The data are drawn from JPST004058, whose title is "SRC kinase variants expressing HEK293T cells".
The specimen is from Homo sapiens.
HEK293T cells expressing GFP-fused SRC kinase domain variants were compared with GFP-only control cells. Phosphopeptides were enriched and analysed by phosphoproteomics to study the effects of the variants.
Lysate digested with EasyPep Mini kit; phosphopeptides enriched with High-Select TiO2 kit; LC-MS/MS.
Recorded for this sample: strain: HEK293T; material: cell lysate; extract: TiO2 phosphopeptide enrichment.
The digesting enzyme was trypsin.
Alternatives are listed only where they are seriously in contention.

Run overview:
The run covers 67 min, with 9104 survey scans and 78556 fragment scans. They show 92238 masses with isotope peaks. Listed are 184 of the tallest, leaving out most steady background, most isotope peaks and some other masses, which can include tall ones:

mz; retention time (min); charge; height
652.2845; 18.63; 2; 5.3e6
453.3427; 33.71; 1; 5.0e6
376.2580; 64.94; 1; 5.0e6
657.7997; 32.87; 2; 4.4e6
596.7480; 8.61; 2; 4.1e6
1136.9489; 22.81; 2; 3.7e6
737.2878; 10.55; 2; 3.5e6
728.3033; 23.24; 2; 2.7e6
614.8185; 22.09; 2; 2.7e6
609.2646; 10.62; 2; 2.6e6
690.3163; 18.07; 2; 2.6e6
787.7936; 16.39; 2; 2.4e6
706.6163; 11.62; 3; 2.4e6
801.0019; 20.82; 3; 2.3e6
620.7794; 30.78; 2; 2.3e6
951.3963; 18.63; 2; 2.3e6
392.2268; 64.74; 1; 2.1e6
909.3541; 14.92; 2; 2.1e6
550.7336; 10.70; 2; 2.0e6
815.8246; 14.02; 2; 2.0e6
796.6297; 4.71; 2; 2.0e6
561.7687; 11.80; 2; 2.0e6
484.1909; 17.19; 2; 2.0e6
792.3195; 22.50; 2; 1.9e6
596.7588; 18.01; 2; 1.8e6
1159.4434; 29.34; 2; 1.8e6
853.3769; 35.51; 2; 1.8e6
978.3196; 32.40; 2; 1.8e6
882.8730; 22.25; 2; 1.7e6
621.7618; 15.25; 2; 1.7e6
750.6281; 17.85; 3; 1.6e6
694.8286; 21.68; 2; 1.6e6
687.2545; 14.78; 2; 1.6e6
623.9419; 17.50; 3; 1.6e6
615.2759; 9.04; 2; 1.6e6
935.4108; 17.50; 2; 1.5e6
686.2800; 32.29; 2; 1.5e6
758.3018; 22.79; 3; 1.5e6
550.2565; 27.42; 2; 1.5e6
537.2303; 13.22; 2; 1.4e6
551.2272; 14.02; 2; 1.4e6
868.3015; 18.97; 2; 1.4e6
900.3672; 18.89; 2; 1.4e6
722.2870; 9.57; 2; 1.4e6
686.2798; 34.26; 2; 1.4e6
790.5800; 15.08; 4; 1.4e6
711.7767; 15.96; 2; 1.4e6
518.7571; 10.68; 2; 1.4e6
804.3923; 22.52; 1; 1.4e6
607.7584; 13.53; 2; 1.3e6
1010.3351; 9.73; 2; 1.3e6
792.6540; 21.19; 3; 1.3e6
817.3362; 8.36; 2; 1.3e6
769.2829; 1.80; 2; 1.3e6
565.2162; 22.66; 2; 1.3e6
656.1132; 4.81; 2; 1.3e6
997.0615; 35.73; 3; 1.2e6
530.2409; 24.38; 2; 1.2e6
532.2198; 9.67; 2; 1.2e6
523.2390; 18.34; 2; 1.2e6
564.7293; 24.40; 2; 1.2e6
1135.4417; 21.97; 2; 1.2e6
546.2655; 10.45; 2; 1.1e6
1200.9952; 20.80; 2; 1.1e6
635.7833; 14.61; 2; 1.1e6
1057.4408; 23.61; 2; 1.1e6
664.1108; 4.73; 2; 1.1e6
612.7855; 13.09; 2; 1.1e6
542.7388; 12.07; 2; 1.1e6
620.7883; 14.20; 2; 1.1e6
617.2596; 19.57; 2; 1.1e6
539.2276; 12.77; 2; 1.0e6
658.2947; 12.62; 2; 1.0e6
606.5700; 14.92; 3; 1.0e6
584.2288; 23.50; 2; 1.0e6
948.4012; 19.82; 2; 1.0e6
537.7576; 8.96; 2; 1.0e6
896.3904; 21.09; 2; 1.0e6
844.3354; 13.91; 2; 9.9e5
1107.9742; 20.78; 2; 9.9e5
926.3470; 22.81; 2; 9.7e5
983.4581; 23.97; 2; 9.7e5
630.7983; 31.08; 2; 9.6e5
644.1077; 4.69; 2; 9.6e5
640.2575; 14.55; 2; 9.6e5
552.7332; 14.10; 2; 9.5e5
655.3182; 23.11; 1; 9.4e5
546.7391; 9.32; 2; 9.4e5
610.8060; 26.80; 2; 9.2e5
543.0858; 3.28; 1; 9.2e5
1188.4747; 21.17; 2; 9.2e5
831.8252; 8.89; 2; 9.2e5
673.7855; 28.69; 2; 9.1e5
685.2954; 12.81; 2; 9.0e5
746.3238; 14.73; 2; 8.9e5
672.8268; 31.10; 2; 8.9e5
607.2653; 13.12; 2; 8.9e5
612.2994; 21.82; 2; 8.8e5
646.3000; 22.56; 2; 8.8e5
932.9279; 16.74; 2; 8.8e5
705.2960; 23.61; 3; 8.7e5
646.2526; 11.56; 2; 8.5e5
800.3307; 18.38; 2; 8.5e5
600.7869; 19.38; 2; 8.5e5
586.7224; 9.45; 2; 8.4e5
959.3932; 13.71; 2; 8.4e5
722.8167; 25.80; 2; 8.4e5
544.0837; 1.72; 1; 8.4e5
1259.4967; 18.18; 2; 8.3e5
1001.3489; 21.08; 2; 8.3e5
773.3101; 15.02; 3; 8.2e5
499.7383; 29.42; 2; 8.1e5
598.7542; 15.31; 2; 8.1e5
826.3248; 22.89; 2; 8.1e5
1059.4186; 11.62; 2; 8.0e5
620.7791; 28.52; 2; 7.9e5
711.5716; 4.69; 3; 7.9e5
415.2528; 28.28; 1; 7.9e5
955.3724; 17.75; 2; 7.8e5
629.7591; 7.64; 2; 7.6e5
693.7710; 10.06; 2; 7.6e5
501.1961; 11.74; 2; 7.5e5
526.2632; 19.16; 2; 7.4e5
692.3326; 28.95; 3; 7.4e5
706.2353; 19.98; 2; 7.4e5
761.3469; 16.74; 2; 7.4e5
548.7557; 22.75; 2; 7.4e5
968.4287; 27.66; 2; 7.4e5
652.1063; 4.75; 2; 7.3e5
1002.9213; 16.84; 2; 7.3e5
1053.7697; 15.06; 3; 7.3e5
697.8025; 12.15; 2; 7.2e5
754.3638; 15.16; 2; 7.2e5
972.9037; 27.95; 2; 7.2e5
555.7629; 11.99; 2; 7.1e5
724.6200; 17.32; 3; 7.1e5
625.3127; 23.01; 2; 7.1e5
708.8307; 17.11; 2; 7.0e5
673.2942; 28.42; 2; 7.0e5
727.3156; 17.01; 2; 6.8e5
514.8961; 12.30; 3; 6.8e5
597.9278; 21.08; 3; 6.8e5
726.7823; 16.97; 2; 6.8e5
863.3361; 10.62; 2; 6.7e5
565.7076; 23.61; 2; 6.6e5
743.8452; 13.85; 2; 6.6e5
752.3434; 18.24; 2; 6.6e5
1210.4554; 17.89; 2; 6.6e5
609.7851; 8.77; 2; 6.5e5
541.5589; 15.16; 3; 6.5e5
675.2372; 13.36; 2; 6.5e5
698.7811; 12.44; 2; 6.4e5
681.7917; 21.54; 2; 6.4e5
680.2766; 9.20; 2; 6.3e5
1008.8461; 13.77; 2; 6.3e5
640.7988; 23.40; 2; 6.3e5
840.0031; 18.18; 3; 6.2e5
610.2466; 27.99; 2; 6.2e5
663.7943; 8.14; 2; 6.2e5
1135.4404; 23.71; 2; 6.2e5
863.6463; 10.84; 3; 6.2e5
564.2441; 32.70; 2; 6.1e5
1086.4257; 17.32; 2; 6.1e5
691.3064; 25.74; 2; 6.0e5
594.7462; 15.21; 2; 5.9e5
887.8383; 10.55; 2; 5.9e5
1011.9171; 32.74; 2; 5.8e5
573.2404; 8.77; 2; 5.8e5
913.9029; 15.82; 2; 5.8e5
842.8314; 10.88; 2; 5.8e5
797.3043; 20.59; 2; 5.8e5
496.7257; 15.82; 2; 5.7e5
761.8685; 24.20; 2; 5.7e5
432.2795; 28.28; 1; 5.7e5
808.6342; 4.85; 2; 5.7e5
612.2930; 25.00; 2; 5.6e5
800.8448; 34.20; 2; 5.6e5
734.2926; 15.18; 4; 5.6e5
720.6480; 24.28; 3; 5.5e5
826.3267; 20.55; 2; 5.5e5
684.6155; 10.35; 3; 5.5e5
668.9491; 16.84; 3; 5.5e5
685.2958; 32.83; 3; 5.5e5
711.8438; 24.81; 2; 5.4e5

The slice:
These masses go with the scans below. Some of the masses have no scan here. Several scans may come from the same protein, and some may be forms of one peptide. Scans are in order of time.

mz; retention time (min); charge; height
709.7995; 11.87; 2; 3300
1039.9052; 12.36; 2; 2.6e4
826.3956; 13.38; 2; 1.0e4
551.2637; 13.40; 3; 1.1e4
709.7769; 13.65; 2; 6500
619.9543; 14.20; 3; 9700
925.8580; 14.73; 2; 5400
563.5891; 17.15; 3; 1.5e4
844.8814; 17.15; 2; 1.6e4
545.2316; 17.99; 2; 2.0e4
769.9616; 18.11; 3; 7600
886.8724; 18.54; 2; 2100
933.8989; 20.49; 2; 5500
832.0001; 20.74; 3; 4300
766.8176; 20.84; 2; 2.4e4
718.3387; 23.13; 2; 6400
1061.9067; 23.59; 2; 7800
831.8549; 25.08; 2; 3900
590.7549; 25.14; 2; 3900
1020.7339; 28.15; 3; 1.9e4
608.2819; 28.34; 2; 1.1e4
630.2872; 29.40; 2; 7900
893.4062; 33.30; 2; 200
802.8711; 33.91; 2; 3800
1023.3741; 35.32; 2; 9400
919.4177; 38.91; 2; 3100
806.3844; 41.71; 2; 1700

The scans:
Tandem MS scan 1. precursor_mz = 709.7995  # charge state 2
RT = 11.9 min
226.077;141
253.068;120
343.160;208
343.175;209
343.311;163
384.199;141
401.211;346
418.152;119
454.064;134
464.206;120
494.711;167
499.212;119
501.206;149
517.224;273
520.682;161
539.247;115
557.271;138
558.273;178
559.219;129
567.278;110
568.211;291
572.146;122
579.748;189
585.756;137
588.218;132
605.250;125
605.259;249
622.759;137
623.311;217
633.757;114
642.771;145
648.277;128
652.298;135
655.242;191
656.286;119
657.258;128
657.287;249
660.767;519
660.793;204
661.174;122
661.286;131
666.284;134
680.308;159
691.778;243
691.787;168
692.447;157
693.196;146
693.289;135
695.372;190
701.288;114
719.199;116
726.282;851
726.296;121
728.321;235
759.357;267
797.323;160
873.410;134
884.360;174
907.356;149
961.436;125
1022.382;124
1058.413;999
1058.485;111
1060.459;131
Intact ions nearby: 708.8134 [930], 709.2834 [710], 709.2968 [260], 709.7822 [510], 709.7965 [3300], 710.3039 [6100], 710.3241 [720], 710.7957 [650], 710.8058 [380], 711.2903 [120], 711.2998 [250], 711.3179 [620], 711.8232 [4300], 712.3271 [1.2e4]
Identified fragments: 343.160 [b4-18]; 401.211 [y3]; 517.224 [b6-18]; 557.271 [y5-98]; 568.211 [y4]; 622.759 [y12^2+]; 655.242 [y5]; 660.793 [precursor-98^2+]; 666.284 [y13^2+]; 701.288 [precursor-17^2+]; 726.282 [y6]; 797.323 [y7]; 873.410 [y9-98]; 884.360 [y8]; 1058.413 [y10]
Suggested sequence: SSSVSSSAASS[Phospho]PER
Certainty: probable
From: PH-interacting protein (PHIP, Q8WWQ0)

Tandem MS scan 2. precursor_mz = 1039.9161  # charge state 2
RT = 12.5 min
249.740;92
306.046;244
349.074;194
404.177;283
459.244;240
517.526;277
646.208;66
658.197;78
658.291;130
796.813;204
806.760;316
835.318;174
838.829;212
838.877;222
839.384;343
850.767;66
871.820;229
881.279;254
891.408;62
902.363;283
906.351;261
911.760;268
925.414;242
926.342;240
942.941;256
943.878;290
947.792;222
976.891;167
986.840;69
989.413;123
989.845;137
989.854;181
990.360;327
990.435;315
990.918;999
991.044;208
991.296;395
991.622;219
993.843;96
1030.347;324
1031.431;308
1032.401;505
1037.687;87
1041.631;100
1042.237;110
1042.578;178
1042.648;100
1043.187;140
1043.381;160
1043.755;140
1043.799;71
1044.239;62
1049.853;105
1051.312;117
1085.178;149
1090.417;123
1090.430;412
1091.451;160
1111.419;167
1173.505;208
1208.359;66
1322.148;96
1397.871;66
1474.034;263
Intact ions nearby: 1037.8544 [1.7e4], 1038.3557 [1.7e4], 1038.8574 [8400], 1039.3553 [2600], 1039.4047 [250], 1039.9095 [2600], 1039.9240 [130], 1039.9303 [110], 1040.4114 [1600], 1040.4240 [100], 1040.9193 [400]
Identified fragments: 404.177 [y3]; 835.318 [y7]; 891.408 [b7-98]; 902.363 [b15^2+]; 906.351 [y8]; 989.413 [b7]; 990.918 [precursor-98^2+]; 1090.430 [y10]; 1173.505 [b9]
Suggested sequence: S[Phospho]QIRS[Phospho]RTPSASNDDQQE
Certainty: unlikely
Alternative assignments: S[Phospho]QIRSRT[Phospho]PSASNDDQQE - unlikely; S[Phospho]QIRSRTPS[Phospho]ASNDDQQE - unlikely; SQIRS[Phospho]RT[Phospho]PSASNDDQQE - unlikely
Too few site-determining ions to place the modification firmly.
From: Small glutamine-rich tetratricopeptide repeat-containing protein alpha (SGTA, O43765)

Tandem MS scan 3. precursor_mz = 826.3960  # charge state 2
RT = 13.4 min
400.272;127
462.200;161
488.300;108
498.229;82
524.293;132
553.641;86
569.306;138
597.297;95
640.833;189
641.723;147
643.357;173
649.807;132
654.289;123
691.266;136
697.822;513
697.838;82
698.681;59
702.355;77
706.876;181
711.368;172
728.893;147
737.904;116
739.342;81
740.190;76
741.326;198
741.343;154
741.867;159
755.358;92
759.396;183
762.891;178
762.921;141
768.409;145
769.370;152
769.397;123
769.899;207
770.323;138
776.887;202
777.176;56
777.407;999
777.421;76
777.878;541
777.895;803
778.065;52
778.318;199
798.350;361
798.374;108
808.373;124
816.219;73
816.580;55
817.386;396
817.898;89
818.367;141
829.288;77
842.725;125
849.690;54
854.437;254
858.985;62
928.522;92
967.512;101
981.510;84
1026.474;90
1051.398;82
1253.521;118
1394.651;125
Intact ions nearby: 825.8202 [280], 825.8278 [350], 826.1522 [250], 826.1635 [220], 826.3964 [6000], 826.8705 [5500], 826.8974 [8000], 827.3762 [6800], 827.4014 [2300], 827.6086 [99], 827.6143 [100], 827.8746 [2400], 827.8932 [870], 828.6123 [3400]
Identified fragments: 400.272 [y3]; 498.229 [internal-PSQGQ]; 597.297 [internal-PSQGQV]; 643.357 [y6-98]; 654.289 [y5]; 697.822 [y13^2+]; 739.342 [b15^2+]; 741.326 [y6]; 741.343 [y14^2+]; 755.358 [b8]; 777.407 [precursor-98^2+]; 798.350 [y7]; 817.386 [precursor-18^2+]; 854.437 [b9]; 1394.651 [y13]
Suggested sequence: VASPSQGQVGSSS[Phospho]PKR
Certainty: probable
Alternative assignments: VASPSQGQVGSS[Phospho]SPKR - unlikely
Too few site-determining ions to place the modification firmly.
From: Plakophilin-4 (PKP4, Q99569)

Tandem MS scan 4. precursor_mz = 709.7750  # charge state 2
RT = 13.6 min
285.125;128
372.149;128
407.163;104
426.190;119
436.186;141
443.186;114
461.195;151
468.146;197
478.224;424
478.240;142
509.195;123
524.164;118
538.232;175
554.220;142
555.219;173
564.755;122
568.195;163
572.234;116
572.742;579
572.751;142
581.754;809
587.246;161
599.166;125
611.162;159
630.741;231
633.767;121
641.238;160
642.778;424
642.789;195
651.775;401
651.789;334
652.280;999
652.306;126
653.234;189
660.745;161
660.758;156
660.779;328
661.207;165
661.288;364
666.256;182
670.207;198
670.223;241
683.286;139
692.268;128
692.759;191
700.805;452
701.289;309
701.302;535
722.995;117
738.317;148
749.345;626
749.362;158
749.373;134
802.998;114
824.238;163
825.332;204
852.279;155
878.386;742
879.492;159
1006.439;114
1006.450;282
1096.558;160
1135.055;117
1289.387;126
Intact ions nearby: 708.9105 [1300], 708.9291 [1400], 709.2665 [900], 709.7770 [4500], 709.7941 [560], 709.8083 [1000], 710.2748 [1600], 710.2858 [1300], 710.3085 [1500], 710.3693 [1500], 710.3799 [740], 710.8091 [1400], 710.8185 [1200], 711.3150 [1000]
Identified fragments: 372.149 [b5-98]; 443.186 [b6-98]; 461.195 [y4-17]; 478.224 [y4]; 538.232 [y11-98^2+]; 572.234 [b7-98]; 581.754 [y12-98^2+]; 630.741 [y12^2+]; 660.779 [precursor-98^2+]; 666.256 [y13^2+]; 670.207 [b7]; 749.345 [y7]; 824.238 [b9-18]; 878.386 [y8]; 1006.439 [y10]
Suggested sequence: SASS[Phospho]GAEGDVSSER
Certainty: probable
Alternative assignments: SAS[Phospho]SGAEGDVSSER - unlikely
Too few site-determining ions to place the modification firmly.
From: D-aminoacyl-tRNA deacylase 1 (DTD1, Q8TEA8)

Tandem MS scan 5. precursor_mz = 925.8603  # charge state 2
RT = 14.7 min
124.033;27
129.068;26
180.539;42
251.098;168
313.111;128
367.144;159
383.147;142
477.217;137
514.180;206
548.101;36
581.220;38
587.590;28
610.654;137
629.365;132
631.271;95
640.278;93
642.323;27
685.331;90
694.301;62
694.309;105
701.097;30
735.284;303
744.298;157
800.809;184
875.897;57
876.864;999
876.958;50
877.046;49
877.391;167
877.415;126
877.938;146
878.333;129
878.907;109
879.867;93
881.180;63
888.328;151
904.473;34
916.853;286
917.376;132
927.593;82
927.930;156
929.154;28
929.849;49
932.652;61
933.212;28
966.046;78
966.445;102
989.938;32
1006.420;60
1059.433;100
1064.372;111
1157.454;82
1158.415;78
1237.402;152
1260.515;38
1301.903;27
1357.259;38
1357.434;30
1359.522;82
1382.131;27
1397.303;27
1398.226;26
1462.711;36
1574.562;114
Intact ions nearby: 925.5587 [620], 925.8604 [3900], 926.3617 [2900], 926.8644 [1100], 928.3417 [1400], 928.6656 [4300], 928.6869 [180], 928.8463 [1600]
Identified fragments: 251.098 [b2]; 581.220 [b5]; 694.301 [b6]; 694.309 [y13-98^2+]; 800.809 [y14^2+]; 876.864 [precursor-98^2+]; 916.853 [precursor-18^2+]; 1059.433 [y10-98]; 1157.454 [b11]
Suggested sequence: SYDQSLSDSSSHS[Phospho]QDK
Certainty: possible
Alternative assignments: SYDQSLSDSSS[Phospho]HSQDK - unlikely; SYDQSLSDS[Phospho]SSHSQDK - unlikely; SYDQSLSDSS[Phospho]SHSQDK - unlikely
Too few site-determining ions to place the modification firmly.
From: Protein AF-10 (MLLT10, P55197), if the peptide is right

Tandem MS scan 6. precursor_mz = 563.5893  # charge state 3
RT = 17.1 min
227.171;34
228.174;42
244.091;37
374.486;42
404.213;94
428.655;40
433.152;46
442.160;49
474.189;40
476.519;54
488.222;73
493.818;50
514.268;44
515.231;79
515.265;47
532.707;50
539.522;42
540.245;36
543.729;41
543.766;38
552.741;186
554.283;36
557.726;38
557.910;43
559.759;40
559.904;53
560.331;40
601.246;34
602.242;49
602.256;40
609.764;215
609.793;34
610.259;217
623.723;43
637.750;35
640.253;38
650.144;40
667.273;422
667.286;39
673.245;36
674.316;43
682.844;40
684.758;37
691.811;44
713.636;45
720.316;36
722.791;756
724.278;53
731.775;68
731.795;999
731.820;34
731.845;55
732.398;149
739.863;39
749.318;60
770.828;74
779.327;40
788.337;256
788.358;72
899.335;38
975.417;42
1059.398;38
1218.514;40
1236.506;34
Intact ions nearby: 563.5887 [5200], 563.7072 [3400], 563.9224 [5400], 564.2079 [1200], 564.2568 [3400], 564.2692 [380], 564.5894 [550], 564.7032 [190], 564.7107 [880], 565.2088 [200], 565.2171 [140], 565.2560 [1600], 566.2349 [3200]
Identified fragments: 244.091 [internal-NE]; 404.213 [y4]; 488.222 [y8^2+]; 543.729 [y9-18^2+]; 552.741 [y9^2+]; 557.910 [precursor-17^3+]; 601.246 [y10-17^2+]; 609.764 [y10^2+]; 667.273 [y11^2+]; 722.791 [y12-18^2+]; 731.795 [y12^2+]; 732.398 [y7]; 779.327 [y13-18^2+]; 788.337 [y13^2+]; 1218.514 [y10]
Suggested sequence: LIEDNEY[Phospho]TAREGAK
Certainty: confident
From: Tyrosine-protein kinase Lck (LCK, P06239)

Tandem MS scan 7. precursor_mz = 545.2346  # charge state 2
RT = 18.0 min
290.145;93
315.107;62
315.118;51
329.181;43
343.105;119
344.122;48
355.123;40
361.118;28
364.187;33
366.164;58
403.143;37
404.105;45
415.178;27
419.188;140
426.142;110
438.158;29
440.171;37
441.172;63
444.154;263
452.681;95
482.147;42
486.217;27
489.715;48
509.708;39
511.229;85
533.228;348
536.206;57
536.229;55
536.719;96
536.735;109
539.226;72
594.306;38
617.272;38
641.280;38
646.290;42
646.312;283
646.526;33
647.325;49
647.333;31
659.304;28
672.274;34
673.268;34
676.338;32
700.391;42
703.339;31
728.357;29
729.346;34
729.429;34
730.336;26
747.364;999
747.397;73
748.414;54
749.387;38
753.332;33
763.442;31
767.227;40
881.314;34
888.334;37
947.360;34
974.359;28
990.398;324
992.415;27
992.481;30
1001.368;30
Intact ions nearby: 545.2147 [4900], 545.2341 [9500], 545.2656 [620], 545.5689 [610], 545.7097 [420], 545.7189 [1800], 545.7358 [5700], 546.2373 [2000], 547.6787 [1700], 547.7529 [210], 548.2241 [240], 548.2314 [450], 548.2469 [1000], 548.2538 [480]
Identified fragments: 290.145 [y2]; 315.107 [a2]; 329.181 [internal-TLN]; 343.105 [b2]; 419.188 [y3]; 426.142 [b3-18]; 444.154 [b3]; 533.228 [y4]; 536.229 [precursor-18^2+]; 536.719 [precursor-17^2+]; 539.226 [b4-18]; 646.312 [y5]; 729.346 [y6-18]; 730.336 [y6-17]; 747.364 [y6]; 990.398 [y7]
Suggested sequence: VY[Phospho]TLNEDR
Certainty: confident
From: Serine/threonine-protein phosphatase 4 regulatory subunit 3B (PPP4R3B, Q5MIZ7) (or a close relative)

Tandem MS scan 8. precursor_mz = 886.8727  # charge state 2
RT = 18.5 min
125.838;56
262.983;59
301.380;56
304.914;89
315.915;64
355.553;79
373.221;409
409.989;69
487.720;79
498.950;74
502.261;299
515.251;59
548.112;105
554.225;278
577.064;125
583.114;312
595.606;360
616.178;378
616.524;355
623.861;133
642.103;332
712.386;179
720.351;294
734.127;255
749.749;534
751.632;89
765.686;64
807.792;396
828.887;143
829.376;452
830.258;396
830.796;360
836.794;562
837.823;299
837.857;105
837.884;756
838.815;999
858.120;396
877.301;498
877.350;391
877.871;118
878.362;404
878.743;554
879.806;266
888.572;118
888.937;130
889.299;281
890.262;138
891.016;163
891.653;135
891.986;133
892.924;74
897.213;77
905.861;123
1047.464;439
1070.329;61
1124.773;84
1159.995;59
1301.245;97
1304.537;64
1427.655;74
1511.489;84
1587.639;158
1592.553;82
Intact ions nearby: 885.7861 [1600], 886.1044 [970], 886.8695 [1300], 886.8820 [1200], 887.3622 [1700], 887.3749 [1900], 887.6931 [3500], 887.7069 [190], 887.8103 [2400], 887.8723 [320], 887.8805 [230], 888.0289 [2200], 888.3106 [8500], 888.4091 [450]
Identified fragments: 373.221 [y3]; 502.261 [y4]; 837.884 [precursor-98^2+]; 877.350 [b9]; 877.871 [precursor-18^2+]; 878.362 [precursor-17^2+]; 1587.639 [y14]
Suggested sequence: KGSDSDTDAS[Phospho]NLETPR
Certainty: possible
Alternative assignments: KGSDS[Phospho]DTDASNLETPR - unlikely; KGS[Phospho]DSDTDASNLETPR - unlikely; KGSDSDT[Phospho]DASNLETPR - unlikely
Too few site-determining ions to place the modification firmly.
From: Transcription factor Sp9 (SP9, P0CG40)

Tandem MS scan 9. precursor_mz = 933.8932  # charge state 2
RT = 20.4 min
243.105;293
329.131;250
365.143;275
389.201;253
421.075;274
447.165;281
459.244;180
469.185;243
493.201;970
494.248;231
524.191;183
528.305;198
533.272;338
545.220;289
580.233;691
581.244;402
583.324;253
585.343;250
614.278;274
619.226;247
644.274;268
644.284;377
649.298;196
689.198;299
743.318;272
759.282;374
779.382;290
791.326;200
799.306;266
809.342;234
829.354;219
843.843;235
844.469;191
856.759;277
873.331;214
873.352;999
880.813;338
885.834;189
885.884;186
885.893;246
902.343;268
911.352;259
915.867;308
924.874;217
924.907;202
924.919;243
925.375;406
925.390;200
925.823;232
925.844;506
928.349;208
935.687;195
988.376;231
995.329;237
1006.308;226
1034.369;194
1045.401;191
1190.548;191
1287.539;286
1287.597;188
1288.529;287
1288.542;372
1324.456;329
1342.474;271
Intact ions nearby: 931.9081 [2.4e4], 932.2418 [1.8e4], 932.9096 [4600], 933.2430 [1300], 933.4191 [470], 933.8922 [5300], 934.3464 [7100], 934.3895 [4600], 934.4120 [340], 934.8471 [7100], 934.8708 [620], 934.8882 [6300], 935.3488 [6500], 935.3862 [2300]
Identified fragments: no ion series assigned
Suggested sequence: unassigned

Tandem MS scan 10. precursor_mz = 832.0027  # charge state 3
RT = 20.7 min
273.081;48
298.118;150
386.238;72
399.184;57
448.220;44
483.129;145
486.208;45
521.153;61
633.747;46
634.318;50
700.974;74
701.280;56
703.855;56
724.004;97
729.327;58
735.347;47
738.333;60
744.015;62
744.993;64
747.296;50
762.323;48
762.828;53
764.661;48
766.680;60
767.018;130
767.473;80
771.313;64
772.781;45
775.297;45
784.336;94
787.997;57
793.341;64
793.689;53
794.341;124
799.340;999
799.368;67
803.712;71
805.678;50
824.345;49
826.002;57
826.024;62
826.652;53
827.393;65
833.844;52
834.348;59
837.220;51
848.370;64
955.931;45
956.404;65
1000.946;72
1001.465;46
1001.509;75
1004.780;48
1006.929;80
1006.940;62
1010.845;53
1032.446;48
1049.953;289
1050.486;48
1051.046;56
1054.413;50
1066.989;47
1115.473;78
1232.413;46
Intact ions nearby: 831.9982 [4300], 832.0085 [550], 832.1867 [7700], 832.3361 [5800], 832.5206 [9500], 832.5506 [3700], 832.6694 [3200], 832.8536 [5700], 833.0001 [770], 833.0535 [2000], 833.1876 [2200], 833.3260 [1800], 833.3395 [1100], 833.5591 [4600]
Identified fragments: 386.238 [y3-18]; 483.129 [b4]; 486.208 [b5-98]; 633.747 [b12^2+]; 762.323 [y13^2+]; 762.828 [y13^2+ 13C]; 799.340 [precursor-98^3+]; 826.002 [precursor-18^3+]; 1049.953 [y19^2+]; 1115.473 [y20^2+]
Suggested sequence: S[Phospho]PMSTNSSVHTGS[Phospho]DVEQDAEKK
Certainty: likely
Alternative assignments: S[Phospho]PMSTNSSVHT[Phospho]GSDVEQDAEKK - unlikely
Too few site-determining ions to place the modification firmly.
From: MYND-type zinc finger-containing chromatin reader ZMYND8 (ZMYND8, Q9ULU4)

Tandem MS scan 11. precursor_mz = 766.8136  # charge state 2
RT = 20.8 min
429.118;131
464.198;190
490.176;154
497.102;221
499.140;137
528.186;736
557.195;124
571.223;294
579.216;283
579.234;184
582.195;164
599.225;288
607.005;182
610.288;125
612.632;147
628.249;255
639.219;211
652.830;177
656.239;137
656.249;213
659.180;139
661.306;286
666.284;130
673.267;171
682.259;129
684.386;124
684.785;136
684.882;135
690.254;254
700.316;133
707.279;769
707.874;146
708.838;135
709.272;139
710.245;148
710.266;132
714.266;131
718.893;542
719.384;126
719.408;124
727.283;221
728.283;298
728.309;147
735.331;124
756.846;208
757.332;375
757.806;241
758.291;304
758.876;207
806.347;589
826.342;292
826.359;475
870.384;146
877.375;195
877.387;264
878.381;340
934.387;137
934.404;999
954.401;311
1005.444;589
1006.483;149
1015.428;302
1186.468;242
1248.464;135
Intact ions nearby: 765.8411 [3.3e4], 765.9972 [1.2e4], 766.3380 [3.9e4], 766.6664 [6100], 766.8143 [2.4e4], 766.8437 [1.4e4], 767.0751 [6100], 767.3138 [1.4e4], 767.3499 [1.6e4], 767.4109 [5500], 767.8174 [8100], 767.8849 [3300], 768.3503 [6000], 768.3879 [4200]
Identified fragments: 429.118 [internal-NY[Phospho]A]; 464.198 [y3]; 528.186 [b4]; 579.216 [y4]; 582.195 [b5-17]; 599.225 [b5]; 628.249 [a6]; 639.219 [b6-17]; 656.239 [b6]; 690.254 [y5-17]; 707.279 [y5]; 709.272 [b7-18]; 710.245 [b7-17]; 710.266 [y12^2+]; 727.283 [b7]; 757.806 [precursor-18^2+]; 758.291 [precursor-17^2+]; 806.347 [y6]; 826.342 [b8]; 877.387 [y7]; 934.404 [y8]; 954.401 [b9]; 1005.444 [y9]; 1248.464 [y10]
Suggested sequence: LGNY[Phospho]AGAVQDC[Carbamidomethyl]ER
Certainty: confident
From: Small glutamine-rich tetratricopeptide repeat-containing protein alpha (SGTA, O43765)

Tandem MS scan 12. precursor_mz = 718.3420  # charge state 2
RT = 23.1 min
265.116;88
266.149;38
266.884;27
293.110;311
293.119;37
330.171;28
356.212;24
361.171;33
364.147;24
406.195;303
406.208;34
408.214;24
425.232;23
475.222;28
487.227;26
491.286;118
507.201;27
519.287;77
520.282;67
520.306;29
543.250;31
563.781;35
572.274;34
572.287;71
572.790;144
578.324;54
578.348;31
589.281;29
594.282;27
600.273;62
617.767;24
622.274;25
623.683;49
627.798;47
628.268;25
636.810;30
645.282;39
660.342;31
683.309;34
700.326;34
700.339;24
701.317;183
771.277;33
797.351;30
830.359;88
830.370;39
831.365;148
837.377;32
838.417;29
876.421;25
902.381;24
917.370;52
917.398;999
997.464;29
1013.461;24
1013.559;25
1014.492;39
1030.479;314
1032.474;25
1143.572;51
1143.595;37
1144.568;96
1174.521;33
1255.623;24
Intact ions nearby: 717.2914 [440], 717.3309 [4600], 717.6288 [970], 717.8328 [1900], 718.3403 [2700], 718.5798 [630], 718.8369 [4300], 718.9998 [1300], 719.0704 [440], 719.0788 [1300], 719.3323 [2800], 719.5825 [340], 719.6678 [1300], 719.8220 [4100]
Identified fragments: 265.116 [a2]; 293.110 [b2]; 406.195 [b3]; 491.286 [a4]; 519.287 [b4]; 543.250 [y5]; 563.781 [y11-17^2+]; 572.287 [y11^2+]; 600.273 [y6]; 627.798 [y12-18^2+]; 636.810 [y12^2+]; 645.282 [b12^2+]; 683.309 [y7-18]; 701.317 [y7]; 830.359 [y8]; 917.398 [y9]; 1013.461 [y10-17]; 1030.479 [y10]; 1143.572 [y11]; 1174.521 [b11]
Suggested sequence: YELISETGGSHDK
Certainty: confident
From: Interleukin enhancer-binding factor 3 (ILF3, Q12906) (or a close relative)

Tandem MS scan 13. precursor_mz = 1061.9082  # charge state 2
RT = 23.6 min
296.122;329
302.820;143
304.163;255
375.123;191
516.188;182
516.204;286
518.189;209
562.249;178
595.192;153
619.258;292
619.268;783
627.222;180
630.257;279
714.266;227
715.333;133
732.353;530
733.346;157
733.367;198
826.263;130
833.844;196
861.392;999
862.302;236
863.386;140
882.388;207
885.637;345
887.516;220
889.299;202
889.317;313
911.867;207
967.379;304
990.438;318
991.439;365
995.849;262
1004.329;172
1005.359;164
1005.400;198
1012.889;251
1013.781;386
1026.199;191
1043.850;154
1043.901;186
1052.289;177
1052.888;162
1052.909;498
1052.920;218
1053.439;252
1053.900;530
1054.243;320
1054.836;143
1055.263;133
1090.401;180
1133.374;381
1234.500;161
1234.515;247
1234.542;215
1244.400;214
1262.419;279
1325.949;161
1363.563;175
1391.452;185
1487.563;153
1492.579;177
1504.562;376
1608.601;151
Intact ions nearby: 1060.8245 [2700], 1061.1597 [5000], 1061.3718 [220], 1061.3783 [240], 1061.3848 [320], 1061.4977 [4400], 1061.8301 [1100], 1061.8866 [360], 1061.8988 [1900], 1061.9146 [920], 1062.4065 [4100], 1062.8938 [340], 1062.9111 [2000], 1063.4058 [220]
Identified fragments: 304.163 [y2]; 861.392 [y7]; 990.438 [y8]; 991.439 [y8 13C]; 1004.329 [b8]; 1052.909 [precursor-18^2+]; 1133.374 [b9]; 1244.400 [b10-18]; 1262.419 [b10]; 1363.563 [y11]
Suggested sequence: RS[Phospho]VAVS[Phospho]DEEEVEEEAER
Certainty: probable
From: ATPase MORC2 (MORC2, Q9Y6X9)

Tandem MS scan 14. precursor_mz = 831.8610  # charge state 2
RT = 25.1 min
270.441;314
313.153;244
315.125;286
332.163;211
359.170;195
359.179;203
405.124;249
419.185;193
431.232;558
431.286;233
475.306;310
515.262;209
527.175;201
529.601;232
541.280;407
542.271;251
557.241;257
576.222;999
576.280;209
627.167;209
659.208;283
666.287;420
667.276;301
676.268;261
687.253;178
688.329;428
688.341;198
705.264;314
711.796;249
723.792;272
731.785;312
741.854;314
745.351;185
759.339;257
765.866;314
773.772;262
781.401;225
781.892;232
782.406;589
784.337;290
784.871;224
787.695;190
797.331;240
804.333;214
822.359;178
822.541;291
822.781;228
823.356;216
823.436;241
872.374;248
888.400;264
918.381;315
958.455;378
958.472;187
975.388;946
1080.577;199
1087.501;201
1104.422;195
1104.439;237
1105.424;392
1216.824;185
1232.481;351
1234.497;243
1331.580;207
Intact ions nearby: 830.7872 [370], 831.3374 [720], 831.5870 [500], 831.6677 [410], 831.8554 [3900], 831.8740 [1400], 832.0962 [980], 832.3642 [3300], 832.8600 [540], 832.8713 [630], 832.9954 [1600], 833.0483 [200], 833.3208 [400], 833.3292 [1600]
Identified fragments: 332.163 [b3]; 431.232 [b4]; 541.280 [b5-18]; 542.271 [b5-17]; 576.222 [y4]; 666.287 [y11^2+]; 687.253 [y5-18]; 688.329 [b6]; 705.264 [y5]; 745.351 [b7]; 804.333 [y6]; 823.356 [precursor-17^2+]; 918.381 [y7]; 958.472 [b9]; 975.388 [y8]; 1087.501 [b10]; 1104.439 [y9]; 1232.481 [y10]; 1331.580 [y11]
Suggested sequence: TVMVQEGNVESAY[Phospho]R
Certainty: confident
From: Small ribosomal subunit protein bS21m (MRPS21, P82921)

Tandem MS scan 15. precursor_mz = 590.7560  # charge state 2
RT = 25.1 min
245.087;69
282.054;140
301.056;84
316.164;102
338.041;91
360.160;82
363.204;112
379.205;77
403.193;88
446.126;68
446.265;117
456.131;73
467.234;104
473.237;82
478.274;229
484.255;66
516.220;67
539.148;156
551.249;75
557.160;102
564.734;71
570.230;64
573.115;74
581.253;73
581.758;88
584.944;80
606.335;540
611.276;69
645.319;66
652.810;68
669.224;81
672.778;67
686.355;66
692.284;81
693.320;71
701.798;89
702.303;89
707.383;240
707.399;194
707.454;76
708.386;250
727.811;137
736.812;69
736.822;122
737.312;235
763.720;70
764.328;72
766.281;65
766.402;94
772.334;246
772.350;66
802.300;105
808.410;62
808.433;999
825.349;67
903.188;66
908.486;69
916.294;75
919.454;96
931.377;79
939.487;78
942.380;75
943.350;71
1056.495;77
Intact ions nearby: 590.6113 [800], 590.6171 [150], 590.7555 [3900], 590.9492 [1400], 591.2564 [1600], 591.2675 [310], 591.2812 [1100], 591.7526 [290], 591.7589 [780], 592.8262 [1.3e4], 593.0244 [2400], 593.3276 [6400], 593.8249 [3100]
Identified fragments: 379.205 [y3]; 446.126 [a3]; 478.274 [y4]; 557.160 [b4-18]; 581.758 [precursor-18^2+]; 606.335 [y5]; 707.383 [y6]; 802.300 [b6]; 808.433 [y7]; 919.454 [y8-18]
Suggested sequence: Y[Phospho]ETTQVFGR
Certainty: confident
From: Histone acetyltransferase KAT2B (KAT2B, Q92831)

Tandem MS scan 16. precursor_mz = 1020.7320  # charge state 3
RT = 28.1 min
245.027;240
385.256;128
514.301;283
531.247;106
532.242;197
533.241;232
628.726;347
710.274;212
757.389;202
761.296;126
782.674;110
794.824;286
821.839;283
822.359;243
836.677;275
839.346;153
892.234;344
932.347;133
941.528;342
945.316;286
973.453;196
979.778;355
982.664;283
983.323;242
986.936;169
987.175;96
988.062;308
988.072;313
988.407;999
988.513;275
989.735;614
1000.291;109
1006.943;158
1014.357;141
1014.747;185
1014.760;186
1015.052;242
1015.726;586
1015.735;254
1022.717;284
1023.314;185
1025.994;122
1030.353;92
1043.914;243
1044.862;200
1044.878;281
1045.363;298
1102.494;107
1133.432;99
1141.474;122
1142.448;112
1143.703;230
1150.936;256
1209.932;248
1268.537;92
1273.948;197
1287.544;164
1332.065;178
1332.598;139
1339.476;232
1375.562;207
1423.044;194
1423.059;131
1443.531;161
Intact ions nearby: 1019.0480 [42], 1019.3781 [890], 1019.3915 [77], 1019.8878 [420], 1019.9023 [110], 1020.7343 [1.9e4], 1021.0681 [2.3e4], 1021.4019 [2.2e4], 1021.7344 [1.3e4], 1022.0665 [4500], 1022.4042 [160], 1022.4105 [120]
Identified fragments: 385.256 [y3]; 514.301 [y4]; 531.247 [b5]; 710.274 [b12^2+]; 757.389 [y6]; 761.296 [b7]; 973.453 [y8]; 988.072 [precursor-98^3+]; 988.407 [precursor-98^3+ 13C]; 1014.747 [precursor-18^3+]; 1015.052 [precursor-17^3+]; 1102.494 [y9]; 1209.932 [b21^2+]; 1273.948 [b22^2+]; 1423.044 [y24^2+]; 1443.531 [b25^2+]
Suggested sequence: SQSDLDDQHDYDSVAS[Phospho]DEDTDQEPLR
Certainty: possible
Alternative assignments: SQSDLDDQHDY[Phospho]DSVASDEDTDQEPLR - unlikely; SQSDLDDQHDYDS[Phospho]VASDEDTDQEPLR - unlikely
Too few site-determining ions to place the modification firmly.
From: ARF GTPase-activating protein GIT1 (GIT1, Q9Y2X7)

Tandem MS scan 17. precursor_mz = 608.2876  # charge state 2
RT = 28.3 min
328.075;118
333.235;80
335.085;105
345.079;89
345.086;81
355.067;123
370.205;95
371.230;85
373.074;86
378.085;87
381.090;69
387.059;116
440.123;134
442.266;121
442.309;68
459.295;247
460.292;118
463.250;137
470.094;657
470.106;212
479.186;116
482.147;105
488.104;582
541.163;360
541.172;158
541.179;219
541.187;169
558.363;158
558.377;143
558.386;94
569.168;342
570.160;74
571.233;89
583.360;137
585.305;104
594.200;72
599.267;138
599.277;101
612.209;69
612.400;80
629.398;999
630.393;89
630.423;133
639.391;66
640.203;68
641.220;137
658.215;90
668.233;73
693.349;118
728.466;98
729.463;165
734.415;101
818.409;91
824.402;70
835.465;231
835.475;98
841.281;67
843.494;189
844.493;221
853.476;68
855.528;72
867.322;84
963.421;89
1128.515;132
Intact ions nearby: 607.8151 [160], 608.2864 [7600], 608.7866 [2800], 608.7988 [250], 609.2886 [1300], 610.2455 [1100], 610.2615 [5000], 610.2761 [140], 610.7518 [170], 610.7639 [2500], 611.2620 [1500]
Identified fragments: 345.086 [a2]; 355.067 [b2-18]; 373.074 [b2]; 442.266 [y4-17]; 459.295 [y4]; 470.094 [b3-18]; 488.104 [b3]; 558.363 [y5]; 569.168 [b4-18]; 599.277 [precursor-18^2+]; 629.398 [y6]; 640.203 [b5-18]; 658.215 [b5]; 728.466 [y7]; 843.494 [y8]; 867.322 [b7-18]
Suggested sequence: EY[Phospho]DVAVQAIK
Certainty: confident
From: Cohesin subunit SA-2 (STAG2, Q8N3U4)

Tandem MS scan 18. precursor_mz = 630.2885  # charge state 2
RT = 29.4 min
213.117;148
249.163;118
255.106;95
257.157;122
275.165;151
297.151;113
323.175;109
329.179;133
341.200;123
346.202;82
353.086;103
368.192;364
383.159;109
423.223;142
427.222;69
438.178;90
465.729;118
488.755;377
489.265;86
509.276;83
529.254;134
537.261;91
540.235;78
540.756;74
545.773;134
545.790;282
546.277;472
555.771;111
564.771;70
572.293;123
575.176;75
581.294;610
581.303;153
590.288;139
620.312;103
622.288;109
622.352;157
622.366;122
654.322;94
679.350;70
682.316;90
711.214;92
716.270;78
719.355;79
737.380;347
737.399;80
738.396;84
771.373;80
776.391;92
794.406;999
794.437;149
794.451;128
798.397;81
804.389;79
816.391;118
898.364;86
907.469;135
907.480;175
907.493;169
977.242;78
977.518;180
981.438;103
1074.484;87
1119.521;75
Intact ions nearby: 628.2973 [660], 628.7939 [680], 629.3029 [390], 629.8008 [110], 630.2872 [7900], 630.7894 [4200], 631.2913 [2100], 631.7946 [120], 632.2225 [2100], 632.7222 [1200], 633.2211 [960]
Identified fragments: 255.106 [b3-98]; 329.179 [y3-17]; 346.202 [y3]; 353.086 [b3]; 368.192 [b4-98]; 488.755 [y9-98^2+]; 509.276 [y4]; 540.235 [b6-98]; 545.773 [y10-98^2+]; 581.294 [precursor-98^2+]; 622.352 [y5]; 737.380 [y6]; 776.391 [y7-18]; 794.406 [y7]; 816.391 [b8-98]; 907.493 [y8]; 1074.484 [y9]
Suggested sequence: ANS[Phospho]LGDLYAQK
Certainty: confident
From: Rho guanine nucleotide exchange factor TIAM1 (TIAM1, Q13009)

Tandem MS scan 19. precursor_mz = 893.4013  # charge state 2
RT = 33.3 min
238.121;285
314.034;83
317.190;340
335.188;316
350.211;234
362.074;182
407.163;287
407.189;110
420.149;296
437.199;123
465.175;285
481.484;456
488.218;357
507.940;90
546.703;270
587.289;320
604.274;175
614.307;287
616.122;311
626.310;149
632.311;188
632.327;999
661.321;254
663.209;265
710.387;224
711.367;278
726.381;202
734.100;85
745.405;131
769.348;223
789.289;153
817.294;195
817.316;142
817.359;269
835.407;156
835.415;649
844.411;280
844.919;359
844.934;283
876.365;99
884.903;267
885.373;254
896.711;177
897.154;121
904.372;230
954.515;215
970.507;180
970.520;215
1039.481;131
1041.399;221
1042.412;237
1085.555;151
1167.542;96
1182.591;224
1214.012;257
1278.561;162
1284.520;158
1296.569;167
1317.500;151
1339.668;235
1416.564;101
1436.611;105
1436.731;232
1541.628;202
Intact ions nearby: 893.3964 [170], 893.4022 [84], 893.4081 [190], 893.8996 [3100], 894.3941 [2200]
Identified fragments: 437.199 [b4]; 614.307 [y5-18]; 626.310 [y11-98^2+]; 632.327 [y5]; 745.405 [y6]; 844.411 [precursor-98^2+]; 844.919 [precursor-98^2+ 13C]; 884.903 [precursor-17^2+]; 970.520 [y8]; 1041.399 [b9]; 1085.555 [y9]; 1182.591 [y10]; 1436.611 [y12]
Suggested sequence: SYVSS[Phospho]PDPQLEENLK
Certainty: probable
From: Probable ribonuclease ZC3H12C (ZC3H12C, Q9C0D7)

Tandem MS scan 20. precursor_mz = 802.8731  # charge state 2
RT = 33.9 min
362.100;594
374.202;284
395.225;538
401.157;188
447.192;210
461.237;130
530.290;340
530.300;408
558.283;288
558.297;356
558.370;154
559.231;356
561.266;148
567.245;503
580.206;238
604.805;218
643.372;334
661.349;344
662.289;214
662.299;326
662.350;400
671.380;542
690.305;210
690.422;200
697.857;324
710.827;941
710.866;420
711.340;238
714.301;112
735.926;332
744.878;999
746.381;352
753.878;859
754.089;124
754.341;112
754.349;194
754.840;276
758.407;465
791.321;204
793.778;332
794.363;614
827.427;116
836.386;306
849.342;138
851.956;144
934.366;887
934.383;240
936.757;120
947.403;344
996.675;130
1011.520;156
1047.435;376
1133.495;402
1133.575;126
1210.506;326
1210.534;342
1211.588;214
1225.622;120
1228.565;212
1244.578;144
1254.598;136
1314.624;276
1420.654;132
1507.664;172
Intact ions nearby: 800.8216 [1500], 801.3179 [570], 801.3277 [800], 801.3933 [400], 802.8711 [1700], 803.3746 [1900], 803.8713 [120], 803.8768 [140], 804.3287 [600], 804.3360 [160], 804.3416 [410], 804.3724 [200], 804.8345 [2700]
Identified fragments: 395.225 [b4]; 461.237 [internal-SPIY]; 558.297 [b5]; 661.349 [internal-PIYISS]; 662.299 [y11^2+]; 671.380 [b6]; 710.827 [y12^2+]; 753.878 [precursor-98^2+]; 754.349 [y13^2+]; 758.407 [b7]; 794.363 [precursor-17^2+]; 827.427 [b8-18]; 934.366 [y8]; 1047.435 [y9]; 1210.506 [y10]; 1420.654 [y12]; 1507.664 [y13]
Suggested sequence: PSPIYISSY[Phospho]SSPAR
Certainty: possible
Alternative assignments: PSPIYISSYSS[Phospho]PAR - possible; PSPIYISSYS[Phospho]SPAR - unlikely
Too few site-determining ions to place the modification firmly.
From: Plakophilin-4 (PKP4, Q99569)

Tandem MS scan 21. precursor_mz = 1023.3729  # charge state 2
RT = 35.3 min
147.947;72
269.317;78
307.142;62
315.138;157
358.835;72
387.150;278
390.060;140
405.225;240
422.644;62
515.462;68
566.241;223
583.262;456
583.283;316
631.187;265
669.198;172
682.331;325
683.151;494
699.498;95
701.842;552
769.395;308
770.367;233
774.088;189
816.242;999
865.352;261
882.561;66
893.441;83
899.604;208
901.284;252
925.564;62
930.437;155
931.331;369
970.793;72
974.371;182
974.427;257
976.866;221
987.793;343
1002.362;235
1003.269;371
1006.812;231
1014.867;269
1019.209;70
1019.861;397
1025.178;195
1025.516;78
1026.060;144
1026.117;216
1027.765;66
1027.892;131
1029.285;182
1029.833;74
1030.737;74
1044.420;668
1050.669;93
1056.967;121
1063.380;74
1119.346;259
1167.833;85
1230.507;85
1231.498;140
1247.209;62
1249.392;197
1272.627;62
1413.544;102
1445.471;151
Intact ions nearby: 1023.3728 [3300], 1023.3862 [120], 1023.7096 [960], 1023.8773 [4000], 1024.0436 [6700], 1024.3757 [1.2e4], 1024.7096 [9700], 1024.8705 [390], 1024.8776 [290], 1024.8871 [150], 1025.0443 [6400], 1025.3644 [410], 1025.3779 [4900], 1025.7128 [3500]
Identified fragments: 387.150 [b4]; 405.225 [y3-18]; 566.241 [y4-17]; 583.262 [y4]; 682.331 [y5]; 816.242 [b7]; 931.331 [y14^2+]; 1014.867 [precursor-17^2+]; 1044.420 [y8]; 1230.507 [y9]; 1445.471 [b12-18]
Suggested sequence: PSSDEGY[Phospho]WDC[Carbamidomethyl]SVC[Carbamidomethyl]TFR
Certainty: likely
From: YY1-associated factor 2 (YAF2, Q8IY57), if the peptide is right

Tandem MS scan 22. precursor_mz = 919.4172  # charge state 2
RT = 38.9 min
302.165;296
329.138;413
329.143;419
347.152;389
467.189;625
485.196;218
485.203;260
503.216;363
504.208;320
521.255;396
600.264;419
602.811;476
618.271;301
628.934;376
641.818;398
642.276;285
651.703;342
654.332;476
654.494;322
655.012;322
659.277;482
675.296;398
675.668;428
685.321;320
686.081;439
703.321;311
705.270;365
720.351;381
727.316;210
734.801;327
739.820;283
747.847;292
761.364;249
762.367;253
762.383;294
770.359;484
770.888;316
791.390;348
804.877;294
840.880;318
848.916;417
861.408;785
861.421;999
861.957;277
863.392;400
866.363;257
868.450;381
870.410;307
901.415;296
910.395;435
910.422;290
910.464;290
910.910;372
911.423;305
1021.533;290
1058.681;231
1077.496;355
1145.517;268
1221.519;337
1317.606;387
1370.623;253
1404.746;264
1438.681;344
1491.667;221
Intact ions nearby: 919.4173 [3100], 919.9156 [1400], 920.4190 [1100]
Identified fragments: 302.165 [y3-98]; 329.143 [b4-18]; 347.152 [b4]; 503.216 [b6-18]; 600.264 [b7-18]; 618.271 [b7]; 642.276 [y5]; 675.296 [b8]; 761.364 [b16-18^2+]; 770.359 [b16^2+]; 791.390 [y16-98^2+]; 804.877 [b17-98^2+]; 866.363 [y7]; 870.410 [precursor-98^2+]; 910.422 [precursor-18^2+]; 910.910 [precursor-17^2+]; 1145.517 [y10-18]; 1317.606 [y12]; 1438.681 [b15]; 1491.667 [y14]
Suggested sequence: SATSSSPGSPLHSLETS[Phospho]L
Certainty: unlikely
Alternative assignments: SATSSSPGSPLHSLET[Phospho]SL - unlikely; SATSSSPGS[Phospho]PLHSLETSL - unlikely; SATSSSPGSPLHS[Phospho]LETSL - unlikely
Too few site-determining ions to place the modification firmly.
From: Plasma membrane calcium-transporting ATPase 1 (ATP2B1, P20020) (or a close relative)

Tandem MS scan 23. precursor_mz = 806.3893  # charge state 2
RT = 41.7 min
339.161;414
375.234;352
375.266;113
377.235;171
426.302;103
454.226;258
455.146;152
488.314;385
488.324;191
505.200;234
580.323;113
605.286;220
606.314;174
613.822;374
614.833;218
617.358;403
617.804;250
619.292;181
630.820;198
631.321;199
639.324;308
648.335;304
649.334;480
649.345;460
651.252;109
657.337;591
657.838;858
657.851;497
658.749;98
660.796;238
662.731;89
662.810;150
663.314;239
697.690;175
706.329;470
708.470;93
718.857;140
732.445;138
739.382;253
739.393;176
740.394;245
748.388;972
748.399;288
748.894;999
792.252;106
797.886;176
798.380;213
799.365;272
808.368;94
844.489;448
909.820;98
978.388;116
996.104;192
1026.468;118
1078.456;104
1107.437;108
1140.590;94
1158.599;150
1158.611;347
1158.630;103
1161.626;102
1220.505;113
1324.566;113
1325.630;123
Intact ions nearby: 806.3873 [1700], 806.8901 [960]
Identified fragments: 375.234 [y3]; 454.226 [b5-98]; 455.146 [b4]; 488.314 [y4]; 613.822 [y11-98^2+]; 617.358 [y5]; 657.337 [y12-98^2+]; 657.838 [y12-98^2+ 13C]; 662.810 [y11^2+]; 663.314 [y11^2+ 13C]; 706.329 [y12^2+]; 844.489 [y7]; 978.388 [b9-17]; 1026.468 [b10-98]; 1107.437 [b10-17]; 1140.590 [y10-17]; 1220.505 [b11-17]; 1324.566 [b12]
Suggested sequence: SLSS[Phospho]PTDNLELSLR
Certainty: probable
Alternative assignments: SLSSPT[Phospho]DNLELSLR - unlikely
Too few site-determining ions to place the modification firmly.
From: ARF GTPase-activating protein GIT1 (GIT1, Q9Y2X7)

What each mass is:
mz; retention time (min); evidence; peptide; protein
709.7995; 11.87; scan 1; SSSVSSSAASS[Phospho]PER; PHIP
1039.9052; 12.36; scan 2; S[Phospho]QIRS[Phospho]RTPSASNDDQQE (site uncertain); SGTA
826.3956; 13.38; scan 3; VASPSQGQVGSSS[Phospho]PKR (site uncertain); PKP4
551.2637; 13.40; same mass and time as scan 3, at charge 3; VASPSQGQVGSSS[Phospho]PKR (site uncertain); PKP4
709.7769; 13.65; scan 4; SASS[Phospho]GAEGDVSSER (site uncertain); DTD1
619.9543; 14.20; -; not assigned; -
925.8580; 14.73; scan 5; SYDQSLSDSSSHS[Phospho]QDK (uncertain); MLLT10, if the peptide is right
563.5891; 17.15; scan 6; LIEDNEY[Phospho]TAREGAK; LCK
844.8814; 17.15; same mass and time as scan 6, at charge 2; LIEDNEY[Phospho]TAREGAK; LCK
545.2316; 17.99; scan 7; VY[Phospho]TLNEDR; PPP4R3B (or a close relative)
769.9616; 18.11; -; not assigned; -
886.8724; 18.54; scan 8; KGSDSDTDAS[Phospho]NLETPR (site uncertain); SP9
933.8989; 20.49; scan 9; not assigned; -
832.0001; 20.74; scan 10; S[Phospho]PMSTNSSVHTGS[Phospho]DVEQDAEKK (site uncertain); ZMYND8
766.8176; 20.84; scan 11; LGNY[Phospho]AGAVQDC[Carbamidomethyl]ER; SGTA
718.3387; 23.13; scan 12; YELISETGGSHDK; ILF3 (or a close relative)
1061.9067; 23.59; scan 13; RS[Phospho]VAVS[Phospho]DEEEVEEEAER; MORC2
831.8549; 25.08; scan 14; TVMVQEGNVESAY[Phospho]R; MRPS21
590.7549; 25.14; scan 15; Y[Phospho]ETTQVFGR; KAT2B
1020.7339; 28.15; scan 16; SQSDLDDQHDYDSVAS[Phospho]DEDTDQEPLR (site uncertain); GIT1
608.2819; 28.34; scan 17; EY[Phospho]DVAVQAIK; STAG2
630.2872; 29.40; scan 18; ANS[Phospho]LGDLYAQK; TIAM1
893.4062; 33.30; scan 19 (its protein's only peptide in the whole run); SYVSS[Phospho]PDPQLEENLK; ZC3H12C (rests on one peptide)
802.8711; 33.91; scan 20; PSPIYISSY[Phospho]SSPAR (site uncertain); PKP4
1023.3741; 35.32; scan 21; PSSDEGY[Phospho]WDC[Carbamidomethyl]SVC[Carbamidomethyl]TFR (uncertain); YAF2, if the peptide is right
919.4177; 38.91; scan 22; SATSSSPGSPLHSLETS[Phospho]L (site uncertain); ATP2B1 (or a close relative)
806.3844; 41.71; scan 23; SLSS[Phospho]PTDNLELSLR (site uncertain); GIT1

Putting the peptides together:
- Scans 2 and 11: 2 peptides of Small glutamine-rich tetratricopeptide repeat-containing protein alpha (SGTA, O43765). These scans cover residues 138-150 and 297-313 of its 313 residues.
- Scans 3 and 20: 2 peptides of Plakophilin-4 (PKP4, Q99569). These scans cover residues 325-340 and 1090-1103 of its 1192 residues.
- Scans 16 and 23: 2 peptides of ARF GTPase-activating protein GIT1 (GIT1, Q9Y2X7). These scans cover residues 359-398 of its 761 residues.